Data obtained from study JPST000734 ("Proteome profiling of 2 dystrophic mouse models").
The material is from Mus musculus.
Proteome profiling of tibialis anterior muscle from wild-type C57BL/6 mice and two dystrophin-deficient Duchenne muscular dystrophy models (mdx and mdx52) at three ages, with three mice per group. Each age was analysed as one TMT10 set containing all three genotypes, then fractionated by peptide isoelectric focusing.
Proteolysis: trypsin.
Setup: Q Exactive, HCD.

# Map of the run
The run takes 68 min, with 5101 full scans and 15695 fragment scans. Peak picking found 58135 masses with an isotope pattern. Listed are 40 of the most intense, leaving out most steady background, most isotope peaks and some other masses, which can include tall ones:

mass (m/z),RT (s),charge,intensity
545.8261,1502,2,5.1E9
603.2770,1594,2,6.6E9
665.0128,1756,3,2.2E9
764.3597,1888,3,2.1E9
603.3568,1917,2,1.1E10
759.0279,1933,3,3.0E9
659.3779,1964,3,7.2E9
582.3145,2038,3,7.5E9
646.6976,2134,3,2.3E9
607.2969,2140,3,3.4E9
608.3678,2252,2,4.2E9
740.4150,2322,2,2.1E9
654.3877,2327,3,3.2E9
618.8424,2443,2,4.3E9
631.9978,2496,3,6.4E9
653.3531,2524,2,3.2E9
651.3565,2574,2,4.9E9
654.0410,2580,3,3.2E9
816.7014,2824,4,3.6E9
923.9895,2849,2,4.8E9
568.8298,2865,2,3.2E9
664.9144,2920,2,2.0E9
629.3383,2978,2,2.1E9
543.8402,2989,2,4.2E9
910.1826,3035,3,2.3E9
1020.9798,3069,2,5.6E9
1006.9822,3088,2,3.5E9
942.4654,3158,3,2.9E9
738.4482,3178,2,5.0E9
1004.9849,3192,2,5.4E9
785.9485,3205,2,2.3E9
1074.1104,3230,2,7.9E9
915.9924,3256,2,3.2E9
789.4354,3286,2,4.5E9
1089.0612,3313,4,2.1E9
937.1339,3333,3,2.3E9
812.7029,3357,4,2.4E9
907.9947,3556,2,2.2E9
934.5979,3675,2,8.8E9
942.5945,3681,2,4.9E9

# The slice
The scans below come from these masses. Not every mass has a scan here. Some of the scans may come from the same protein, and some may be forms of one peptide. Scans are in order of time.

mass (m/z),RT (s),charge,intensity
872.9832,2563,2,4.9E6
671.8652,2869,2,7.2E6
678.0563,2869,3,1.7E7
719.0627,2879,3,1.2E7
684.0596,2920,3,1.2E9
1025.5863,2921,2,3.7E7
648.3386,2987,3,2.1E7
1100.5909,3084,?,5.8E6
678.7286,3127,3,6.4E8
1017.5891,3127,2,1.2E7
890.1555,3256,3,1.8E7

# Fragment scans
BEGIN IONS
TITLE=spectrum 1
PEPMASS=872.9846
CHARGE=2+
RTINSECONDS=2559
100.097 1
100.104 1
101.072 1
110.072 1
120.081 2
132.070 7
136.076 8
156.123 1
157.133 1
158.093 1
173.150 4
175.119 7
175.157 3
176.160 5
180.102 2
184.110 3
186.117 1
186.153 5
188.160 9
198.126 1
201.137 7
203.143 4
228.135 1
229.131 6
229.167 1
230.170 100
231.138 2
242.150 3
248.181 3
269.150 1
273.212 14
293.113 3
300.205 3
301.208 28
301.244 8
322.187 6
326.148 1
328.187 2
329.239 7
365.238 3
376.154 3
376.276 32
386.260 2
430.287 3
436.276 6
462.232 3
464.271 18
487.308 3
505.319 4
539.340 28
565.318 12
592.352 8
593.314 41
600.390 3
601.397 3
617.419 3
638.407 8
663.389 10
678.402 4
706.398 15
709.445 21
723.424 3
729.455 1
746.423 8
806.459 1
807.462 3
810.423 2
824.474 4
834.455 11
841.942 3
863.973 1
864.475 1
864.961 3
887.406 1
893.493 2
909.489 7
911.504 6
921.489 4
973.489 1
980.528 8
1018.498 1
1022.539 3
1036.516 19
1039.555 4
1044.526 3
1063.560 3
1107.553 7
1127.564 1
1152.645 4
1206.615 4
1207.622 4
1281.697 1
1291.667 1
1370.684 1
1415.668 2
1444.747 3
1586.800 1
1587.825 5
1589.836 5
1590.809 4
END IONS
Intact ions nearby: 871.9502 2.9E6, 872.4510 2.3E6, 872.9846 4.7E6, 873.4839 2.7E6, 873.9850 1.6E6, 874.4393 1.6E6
Peak identities: 376.28 y1 +K[TMT6plex]; 539.34 y2 +Y; 638.41 y3 +V; 709.45 y4 +A; 824.47 y5 +D; 911.50 y6 +S; 1039.56 y7 +Q; 1152.65 y8 +L; 1281.70 y9 +E; 1444.75 y10 +Y; 301.21 b1 +[TMT6plex]-A; 464.27 b2 +Y; 593.31 b3 +E; 706.40 b4 +L; 834.46 b5 +Q; 921.49 b6 +S; 1036.52 b7 +D; 1107.55 b8 +A; 1206.62 b9 +V; 806.46 y5-H2O; 893.49 y6-H2O; 1022.54 y7-NH3; 1018.50 b7-H2O; 273.21 a1; 436.28 a2; 565.32 a3; 678.40 a4; 863.97 parent-H2O^2+; 864.48 parent-NH3^2+; 242.15 LQ internal; 293.11 YE internal; 101.07 immonium Q; 136.08 immonium Y; 230.17 whole tag; 1207.62 b9 iso1
What it could be:
1. [TMT6plex]-AYELQSDAVYK[TMT6plex] [99%]
Source protein: Nebulin (Neb, A0A571BF58)

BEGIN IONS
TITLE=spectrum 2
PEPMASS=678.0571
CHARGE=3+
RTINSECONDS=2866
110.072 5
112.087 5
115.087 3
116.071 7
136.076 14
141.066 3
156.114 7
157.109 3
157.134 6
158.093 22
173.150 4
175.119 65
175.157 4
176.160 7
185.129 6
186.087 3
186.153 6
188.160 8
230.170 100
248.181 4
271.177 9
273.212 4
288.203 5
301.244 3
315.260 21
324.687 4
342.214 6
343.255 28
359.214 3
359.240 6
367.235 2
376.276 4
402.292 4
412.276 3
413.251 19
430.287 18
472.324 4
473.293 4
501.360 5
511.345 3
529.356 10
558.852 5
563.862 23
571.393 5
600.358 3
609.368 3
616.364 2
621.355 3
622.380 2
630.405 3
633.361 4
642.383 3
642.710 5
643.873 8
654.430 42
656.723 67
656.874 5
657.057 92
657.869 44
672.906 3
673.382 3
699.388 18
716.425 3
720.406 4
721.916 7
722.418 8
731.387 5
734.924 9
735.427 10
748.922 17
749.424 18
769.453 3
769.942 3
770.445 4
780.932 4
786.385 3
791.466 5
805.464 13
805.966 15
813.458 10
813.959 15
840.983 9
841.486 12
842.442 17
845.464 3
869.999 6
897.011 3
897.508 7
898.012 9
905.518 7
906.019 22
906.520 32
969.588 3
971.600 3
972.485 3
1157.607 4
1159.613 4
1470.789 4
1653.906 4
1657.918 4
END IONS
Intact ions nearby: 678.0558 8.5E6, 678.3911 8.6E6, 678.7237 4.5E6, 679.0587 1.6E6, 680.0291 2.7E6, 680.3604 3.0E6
Peak identities: 175.12 y1 +R; 288.20 y2 +L; 359.24 y3 +A; 472.32 y4 +L; 571.39 y5 +V; 845.46 y13^2+; 343.26 b1 +[TMT6plex]-L; 430.29 b2 +S; 529.36 b3 +V; 630.41 b4 +T; 842.44 b6 +D[Dehydrated]D; 600.36 b7^2+ +K[TMT6plex]; 657.87 b8^2+ +D; 731.39 b9^2+ +M[Oxidation]; 157.11 y1-H2O; 158.09 y1-NH3; 271.18 y2-NH3; 342.21 y3-NH3; 654.43 y6-CH4SO; 769.45 y7-CH4SO; 813.46 y13-CH4SO^2+; 412.28 b2-H2O; 511.35 b3-H2O; 315.26 a1; 402.29 a2; 501.36 a3; 656.72 parent-CH4SO^3+; 112.09 immonium R-NH3; 230.17 whole tag; 657.06 parent-CH4SO^3+ iso1; 813.96 y13-CH4SO^2+ iso1
What it could be:
1. [TMT6plex]-LSVTD[Dehydrated]DK[TMT6plex]DM[Oxidation]VLALR [45%]
2. [TMT6plex]-LSVTDD[Dehydrated]K[TMT6plex]DM[Oxidation]VLALR [45%]
Positional isomers that this scan does not fully resolve.
Source protein: Nebulin (Neb, A0A571BF58)

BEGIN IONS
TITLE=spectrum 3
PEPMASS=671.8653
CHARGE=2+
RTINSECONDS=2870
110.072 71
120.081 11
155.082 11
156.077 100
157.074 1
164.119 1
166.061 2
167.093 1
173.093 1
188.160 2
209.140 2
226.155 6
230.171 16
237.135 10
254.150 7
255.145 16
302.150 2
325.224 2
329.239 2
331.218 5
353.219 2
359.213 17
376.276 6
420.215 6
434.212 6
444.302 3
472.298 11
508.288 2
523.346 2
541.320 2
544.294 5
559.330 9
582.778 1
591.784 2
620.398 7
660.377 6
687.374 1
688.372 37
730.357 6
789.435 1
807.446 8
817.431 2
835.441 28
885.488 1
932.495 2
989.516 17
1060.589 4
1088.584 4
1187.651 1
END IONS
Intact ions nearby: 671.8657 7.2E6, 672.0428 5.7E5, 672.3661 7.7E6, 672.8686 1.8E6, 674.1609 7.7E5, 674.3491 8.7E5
Peak identities: 156.08 y1 +H; 255.15 y2 +V; 508.29 y5 +PGV; 359.21 b1 +[TMT6plex]-E; 472.30 b2 +I; 559.33 b3 +S; 688.37 b4 +E; 835.44 b5 +F; 932.50 b6 +P; 989.52 b7 +G; 1088.58 b8 +V; 1187.65 b9 +V; 237.14 y2-H2O; 541.32 b3-H2O; 817.43 b5-H2O; 331.22 a1; 444.30 a2; 660.38 a4; 807.45 a5; 1060.59 a8; 155.08 PG internal; 254.15 PGV internal; 302.15 FPG internal; 353.22 PGVV internal; 110.07 immonium H; 120.08 immonium F; 230.17 whole tag
What it could be:
1. [TMT6plex]-EISEFPGVVH [99%]
Source protein: Nebulin (Neb, A0A571BF58)

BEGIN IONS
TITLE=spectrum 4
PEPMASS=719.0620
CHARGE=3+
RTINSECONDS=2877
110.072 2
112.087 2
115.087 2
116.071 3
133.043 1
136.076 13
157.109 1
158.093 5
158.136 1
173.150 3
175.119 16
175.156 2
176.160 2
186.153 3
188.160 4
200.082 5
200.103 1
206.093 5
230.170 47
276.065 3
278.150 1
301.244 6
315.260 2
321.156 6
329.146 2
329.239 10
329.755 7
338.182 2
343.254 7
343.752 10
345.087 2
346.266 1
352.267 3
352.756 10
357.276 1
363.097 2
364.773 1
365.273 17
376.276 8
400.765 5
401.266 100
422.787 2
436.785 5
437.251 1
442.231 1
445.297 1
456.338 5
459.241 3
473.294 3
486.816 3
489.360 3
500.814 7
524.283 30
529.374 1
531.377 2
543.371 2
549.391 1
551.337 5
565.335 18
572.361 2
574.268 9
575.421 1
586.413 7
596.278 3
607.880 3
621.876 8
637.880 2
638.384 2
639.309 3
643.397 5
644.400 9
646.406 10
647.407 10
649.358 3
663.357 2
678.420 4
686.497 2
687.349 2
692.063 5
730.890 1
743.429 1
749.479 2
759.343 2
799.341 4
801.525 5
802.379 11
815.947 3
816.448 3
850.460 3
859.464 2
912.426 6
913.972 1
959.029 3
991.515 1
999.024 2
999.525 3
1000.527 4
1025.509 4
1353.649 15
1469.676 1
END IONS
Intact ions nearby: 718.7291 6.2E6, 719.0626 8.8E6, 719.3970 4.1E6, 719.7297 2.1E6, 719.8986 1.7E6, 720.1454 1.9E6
Peak identities: 175.12 y1 +R; 338.18 y2 +Y; 437.25 y3 +V; 524.28 y4 +S; 639.31 y5 +D; 799.34 y6 +C[Carbamidomethyl]; 912.43 y7 +L; 1025.51 y8 +I; 1353.65 y11 +AQE; 329.24 b1 +[TMT6plex]-V; 686.50 b2 +K[TMT6plex]; 343.75 b2^2+; 801.53 b3 +N[Deamidated]; 401.27 b3^2+; 436.79 b4^2+ +A; 500.81 b5^2+ +Q; 565.34 b6^2+ +E; 621.88 b7^2+ +I; 678.42 b8^2+ +L; 815.95 b10^2+ +C[Carbamidomethyl]D; 859.46 b11^2+ +S; 157.11 y1-H2O; 158.09 y1-NH3; 321.16 y2-NH3; 850.46 b11-H2O^2+; 301.24 a1; 200.10 AQ internal; 276.07 C[Carbamidomethyl]D internal; 329.15 AQE internal; 345.09 C[Carbamidomethyl]DS-H2O internal; 363.10 C[Carbamidomethyl]DS internal; 442.23 AQEI internal; 445.30 K[TMT6plex]N[Deamidated]-CO internal; 473.29 K[TMT6plex]N[Deamidated] internal; 112.09 immonium R-NH3; 133.04 immonium C(cam); 136.08 immonium Y; 230.17 whole tag; 816.45 b10^2+ iso1
What it could be:
1. [TMT6plex]-VK[TMT6plex]N[Deamidated]AQEILC[Carbamidomethyl]DSVYR picked at isotope +1 [90%]
Source protein: Nebulin (Neb, A0A571BF58)

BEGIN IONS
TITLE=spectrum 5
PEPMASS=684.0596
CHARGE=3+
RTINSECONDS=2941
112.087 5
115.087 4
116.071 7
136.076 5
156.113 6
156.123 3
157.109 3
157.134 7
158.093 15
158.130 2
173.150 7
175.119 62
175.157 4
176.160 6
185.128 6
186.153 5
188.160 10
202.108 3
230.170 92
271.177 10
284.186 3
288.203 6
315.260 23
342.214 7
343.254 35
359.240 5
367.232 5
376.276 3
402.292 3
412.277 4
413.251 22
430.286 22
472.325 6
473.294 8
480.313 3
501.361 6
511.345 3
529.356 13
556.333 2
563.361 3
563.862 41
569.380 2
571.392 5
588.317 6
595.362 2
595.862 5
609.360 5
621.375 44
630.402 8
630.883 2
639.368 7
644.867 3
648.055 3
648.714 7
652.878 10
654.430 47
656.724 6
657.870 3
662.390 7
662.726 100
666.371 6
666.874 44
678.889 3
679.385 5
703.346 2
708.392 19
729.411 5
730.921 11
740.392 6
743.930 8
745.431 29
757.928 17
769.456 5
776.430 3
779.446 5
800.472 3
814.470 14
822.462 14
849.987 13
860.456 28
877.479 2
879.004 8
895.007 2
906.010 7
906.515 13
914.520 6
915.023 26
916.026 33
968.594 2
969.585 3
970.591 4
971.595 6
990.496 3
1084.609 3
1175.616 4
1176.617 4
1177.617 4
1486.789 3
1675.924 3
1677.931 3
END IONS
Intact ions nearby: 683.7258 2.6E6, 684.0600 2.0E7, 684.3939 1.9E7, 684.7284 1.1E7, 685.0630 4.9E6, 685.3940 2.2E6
Peak identities: 175.12 y1 +R; 288.20 y2 +L; 359.24 y3 +A; 472.33 y4 +L; 571.39 y5 +V; 595.86 y8^2+ +K[TMT6plex]DM[Oxidation]; 343.25 b1 +[TMT6plex]-L; 430.29 b2 +S; 529.36 b3 +V; 630.40 b4 +T; 745.43 b5 +D; 860.46 b6 +D; 609.36 b7^2+ +K[TMT6plex]; 666.87 b8^2+ +D; 740.39 b9^2+ +M[Oxidation]; 157.11 y1-H2O; 158.09 y1-NH3; 271.18 y2-NH3; 342.21 y3-NH3; 654.43 y6-CH4SO; 769.46 y7-CH4SO; 563.86 y8-CH4SO^2+; 644.87 y9-NH3^2+; 412.28 b2-H2O; 511.35 b3-H2O; 657.87 b8-H2O^2+; 315.26 a1; 402.29 a2; 501.36 a3; 662.73 parent-CH4SO^3+; 588.32 DDK[TMT6plex] internal; 703.35 DDK[TMT6plex]D internal; 112.09 immonium R-NH3; 230.17 whole tag
What it could be:
1. [TMT6plex]-LSVTDDK[TMT6plex]DM[Oxidation]VLALR [99%]
Source protein: Nebulin (Neb, A0A571BF58)

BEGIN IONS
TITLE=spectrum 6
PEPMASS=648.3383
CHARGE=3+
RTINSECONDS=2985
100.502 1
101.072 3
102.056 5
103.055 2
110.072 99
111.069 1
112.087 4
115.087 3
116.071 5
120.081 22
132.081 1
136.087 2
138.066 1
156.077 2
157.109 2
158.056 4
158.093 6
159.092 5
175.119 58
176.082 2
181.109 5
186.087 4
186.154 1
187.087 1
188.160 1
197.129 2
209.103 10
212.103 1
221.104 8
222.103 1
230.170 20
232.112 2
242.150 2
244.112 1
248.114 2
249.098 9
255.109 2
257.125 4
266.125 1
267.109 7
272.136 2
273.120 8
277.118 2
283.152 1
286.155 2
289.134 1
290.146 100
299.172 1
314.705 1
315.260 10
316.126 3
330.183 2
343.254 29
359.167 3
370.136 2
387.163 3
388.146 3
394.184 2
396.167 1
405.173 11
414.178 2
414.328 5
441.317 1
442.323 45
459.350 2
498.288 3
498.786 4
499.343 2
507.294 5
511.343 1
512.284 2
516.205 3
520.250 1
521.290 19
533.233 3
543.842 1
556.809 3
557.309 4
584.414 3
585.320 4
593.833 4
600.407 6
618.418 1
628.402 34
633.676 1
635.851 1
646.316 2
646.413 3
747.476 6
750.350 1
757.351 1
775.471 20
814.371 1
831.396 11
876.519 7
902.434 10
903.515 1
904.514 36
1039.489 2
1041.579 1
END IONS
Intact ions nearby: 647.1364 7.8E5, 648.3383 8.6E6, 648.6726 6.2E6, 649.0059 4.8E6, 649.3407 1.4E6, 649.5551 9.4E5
Peak identities: 175.12 y1 +R; 290.15 y2 +D; 405.17 y3 +N[Deamidated]; 533.23 y4 +Q; 646.32 y5 +I; 831.40 y7 +GQ; 902.43 y8 +A; 1039.49 y9 +H; 520.25 y9^2+; 343.25 b1 +[TMT6plex]-L; 442.32 b2 +V; 628.40 b3 +W; 775.47 b4 +F; 904.51 b5 +E; 1041.58 b6 +H; 521.29 b6^2+; 556.81 b7^2+ +A; 585.32 b8^2+ +G; 157.11 y1-H2O; 158.09 y1-NH3; 272.14 y2-H2O; 273.12 y2-NH3; 387.16 y3-H2O; 388.15 y3-NH3; 516.21 y4-NH3; 757.35 y6-NH3; 814.37 y7-NH3; 512.28 b6-H2O^2+; 315.26 a1; 414.33 a2; 600.41 a3; 747.48 a4; 876.52 a5; 181.11 HA-CO internal; 186.09 GQ internal; 209.10 HA internal; 242.15 QI internal; 249.10 EH-H2O internal; 257.13 AGQ internal; 266.13 HAG internal; 267.11 EH internal; 277.12 FE internal; 286.16 VW internal; 299.17 GQI internal; 394.18 HAGQ internal; 396.17 FEH-H2O internal; 414.18 FEH internal; 101.07 immonium Q; 102.06 immonium E; 110.07 immonium H; 112.09 immonium R-NH3; 120.08 immonium F; 159.09 immonium W; 230.17 whole tag; 557.31 b7^2+ iso1
What it could be:
1. [TMT6plex]-LVWFEHAGQIQN[Deamidated]DR [99%]
Source protein: Nebulin (Neb, A0A571BF58)

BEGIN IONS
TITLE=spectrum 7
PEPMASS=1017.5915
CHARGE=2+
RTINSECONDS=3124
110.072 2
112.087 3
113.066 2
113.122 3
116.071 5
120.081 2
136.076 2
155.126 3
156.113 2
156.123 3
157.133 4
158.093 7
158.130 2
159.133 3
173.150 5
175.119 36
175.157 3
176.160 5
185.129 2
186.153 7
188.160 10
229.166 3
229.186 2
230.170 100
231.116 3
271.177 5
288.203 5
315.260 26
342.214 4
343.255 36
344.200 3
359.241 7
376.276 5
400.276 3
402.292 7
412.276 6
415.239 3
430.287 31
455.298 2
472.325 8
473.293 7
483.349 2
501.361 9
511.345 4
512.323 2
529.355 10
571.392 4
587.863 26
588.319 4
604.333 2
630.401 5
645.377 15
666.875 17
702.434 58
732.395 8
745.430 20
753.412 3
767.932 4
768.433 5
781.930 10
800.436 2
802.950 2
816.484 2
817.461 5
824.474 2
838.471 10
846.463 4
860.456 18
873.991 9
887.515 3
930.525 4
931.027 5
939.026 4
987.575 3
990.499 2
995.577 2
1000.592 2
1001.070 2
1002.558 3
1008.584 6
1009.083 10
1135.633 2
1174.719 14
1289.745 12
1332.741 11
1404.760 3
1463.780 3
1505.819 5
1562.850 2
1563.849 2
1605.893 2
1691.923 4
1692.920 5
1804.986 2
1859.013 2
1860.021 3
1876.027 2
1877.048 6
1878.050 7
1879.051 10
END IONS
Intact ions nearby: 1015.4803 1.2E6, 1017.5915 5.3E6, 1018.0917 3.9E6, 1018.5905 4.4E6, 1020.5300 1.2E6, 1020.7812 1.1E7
Compared with scan 5, the neutral mass is about 15.99 Da lighter. Shared peaks include scan 5's b5, b6, b8^2+, y1, y2, y3, y4 and y5. Moved by the same mass, divided by the ion's charge: that scan's b9^2+ to 732.40, y8^2+ to 587.86.
Peak identities: 175.12 y1 +R; 288.20 y2 +L; 359.24 y3 +A; 472.33 y4 +L; 571.39 y5 +V; 702.43 y6 +M; 817.46 y7 +D; 1174.72 y8 +K[TMT6plex]; 587.86 y8^2+; 1289.75 y9 +D; 645.38 y9^2+; 1505.82 y11 +TD; 753.41 y11^2+; 802.95 y12^2+ +V; 1691.92 y13 +S; 846.46 y13^2+; 343.26 b1 +[TMT6plex]-L; 430.29 b2 +S; 529.36 b3 +V; 630.40 b4 +T; 745.43 b5 +D; 860.46 b6 +D; 1332.74 b8 +K[TMT6plex]D; 666.88 b8^2+; 1463.78 b9 +M; 732.40 b9^2+; 1562.85 b10 +V; 781.93 b10^2+; 838.47 b11^2+ +L; 873.99 b12^2+ +A; 930.53 b13^2+ +L; 158.09 y1-NH3; 271.18 y2-NH3; 342.21 y3-NH3; 455.30 y4-NH3; 800.44 y7-NH3; 412.28 b2-H2O; 511.35 b3-H2O; 315.26 a1; 402.29 a2; 501.36 a3; 1008.58 parent-H2O^2+; 1009.08 parent-NH3^2+; 157.13 LA-CO internal; 185.13 LA internal; 231.12 MV internal; 344.20 MVL internal; 415.24 MVLA internal; 473.29 DK[TMT6plex] internal; 588.32 DDK[TMT6plex] internal; 604.33 K[TMT6plex]DM internal; 112.09 immonium R-NH3; 230.17 whole tag; 931.03 b13^2+ iso1; 1563.85 b10 iso1; 1692.92 y13 iso1
What it could be:
1. [TMT6plex]-LSVTDDK[TMT6plex]DMVLALR [99%]
Source protein: Nebulin (Neb, A0A571BF58)

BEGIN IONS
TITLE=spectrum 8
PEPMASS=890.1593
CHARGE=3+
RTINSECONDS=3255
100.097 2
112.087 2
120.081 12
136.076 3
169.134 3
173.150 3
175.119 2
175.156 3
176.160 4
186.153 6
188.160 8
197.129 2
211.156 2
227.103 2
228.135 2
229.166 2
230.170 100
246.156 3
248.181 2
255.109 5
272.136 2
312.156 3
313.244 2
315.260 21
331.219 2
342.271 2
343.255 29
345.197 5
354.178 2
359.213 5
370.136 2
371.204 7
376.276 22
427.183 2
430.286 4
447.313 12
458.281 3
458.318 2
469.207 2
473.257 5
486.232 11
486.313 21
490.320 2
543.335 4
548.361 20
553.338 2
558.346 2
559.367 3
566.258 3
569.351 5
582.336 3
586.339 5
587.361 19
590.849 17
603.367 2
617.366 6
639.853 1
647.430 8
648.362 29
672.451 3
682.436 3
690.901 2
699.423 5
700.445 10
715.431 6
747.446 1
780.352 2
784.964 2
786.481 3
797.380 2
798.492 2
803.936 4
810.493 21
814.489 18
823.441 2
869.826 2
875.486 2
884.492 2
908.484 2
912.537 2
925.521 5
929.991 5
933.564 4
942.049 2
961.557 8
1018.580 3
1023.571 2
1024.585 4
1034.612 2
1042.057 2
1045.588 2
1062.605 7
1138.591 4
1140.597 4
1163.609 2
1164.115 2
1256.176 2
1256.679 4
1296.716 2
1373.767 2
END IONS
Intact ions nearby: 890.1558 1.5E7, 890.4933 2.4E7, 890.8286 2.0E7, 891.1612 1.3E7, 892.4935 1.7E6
Peak identities: 376.28 y1 +K[TMT6plex]; 447.31 y2 +A; 548.36 y3 +T; 647.43 y4 +V; 810.49 y5 +Y; 925.52 y6 +D; 1024.59 y7 +V; 590.85 y8^2+ +R; 648.36 y9^2+ +D; 803.94 y12^2+ +PVD; 1163.61 y18^2+; 343.26 b1 +[TMT6plex]-I; 486.31 b2 +E[Methyl]; 587.36 b3 +T; 700.45 b4 +L; 814.49 b5 +N; 961.56 b6 +F; 1062.61 b7 +T; 929.99 b14^2+; 430.29 y2-NH3; 582.34 y8-NH3^2+; 639.85 y9-NH3^2+; 569.35 b3-H2O; 682.44 b4-H2O; 1045.59 b7-NH3; 1138.59 b18-NH3^2+; 315.26 a1; 458.32 a2; 559.37 a3; 672.45 a4; 933.56 a6; 1034.61 a7; 884.49 parent-NH3^3+; 169.13 PV-CO internal; 197.13 PV internal; 228.14 LN internal; 272.14 DR internal; 312.16 PVD internal; 371.20 DRV internal; 427.18 PVDD internal; 486.23 VDDR internal; 112.09 immonium R-NH3; 120.08 immonium F; 136.08 immonium Y; 230.17 whole tag; 1164.12 y18^2+ iso1
What it could be:
1. [TMT6plex]-IE[Methyl]TLNFTPVDDRVDYVTAK[TMT6plex] [90%]
Source protein: Nebulin (Neb, A0A571BF58)

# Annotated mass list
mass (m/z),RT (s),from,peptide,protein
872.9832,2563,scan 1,[TMT6plex]-AYELQSDAVYK[TMT6plex],Neb
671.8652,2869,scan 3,[TMT6plex]-EISEFPGVVH,Neb
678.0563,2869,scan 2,[TMT6plex]-LSVTD[Dehydrated]DK[TMT6plex]DM[Oxidation]VLALR (site uncertain),Neb
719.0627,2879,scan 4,[TMT6plex]-VK[TMT6plex]N[Deamidated]AQEILC[Carbamidomethyl]DSVYR picked at isotope +1,Neb
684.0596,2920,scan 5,[TMT6plex]-LSVTDDK[TMT6plex]DM[Oxidation]VLALR,Neb
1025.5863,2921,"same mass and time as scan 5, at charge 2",[TMT6plex]-LSVTDDK[TMT6plex]DM[Oxidation]VLALR,Neb
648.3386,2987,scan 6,[TMT6plex]-LVWFEHAGQIQN[Deamidated]DR,Neb
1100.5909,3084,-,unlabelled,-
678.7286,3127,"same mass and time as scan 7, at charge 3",[TMT6plex]-LSVTDDK[TMT6plex]DMVLALR,Neb
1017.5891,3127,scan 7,[TMT6plex]-LSVTDDK[TMT6plex]DMVLALR,Neb
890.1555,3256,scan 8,[TMT6plex]-IE[Methyl]TLNFTPVDDRVDYVTAK[TMT6plex],Neb

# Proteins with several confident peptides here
- Scans 1, 2, 3, 4, 5, 6, 7 and 8: 6 peptides of Nebulin (Neb, A0A571BF58). These scans cover residues 4617-4630, 4827-4837, 4875-4893, 4997-5010, 5235-5244 and 6353-6366 of its 7523 residues.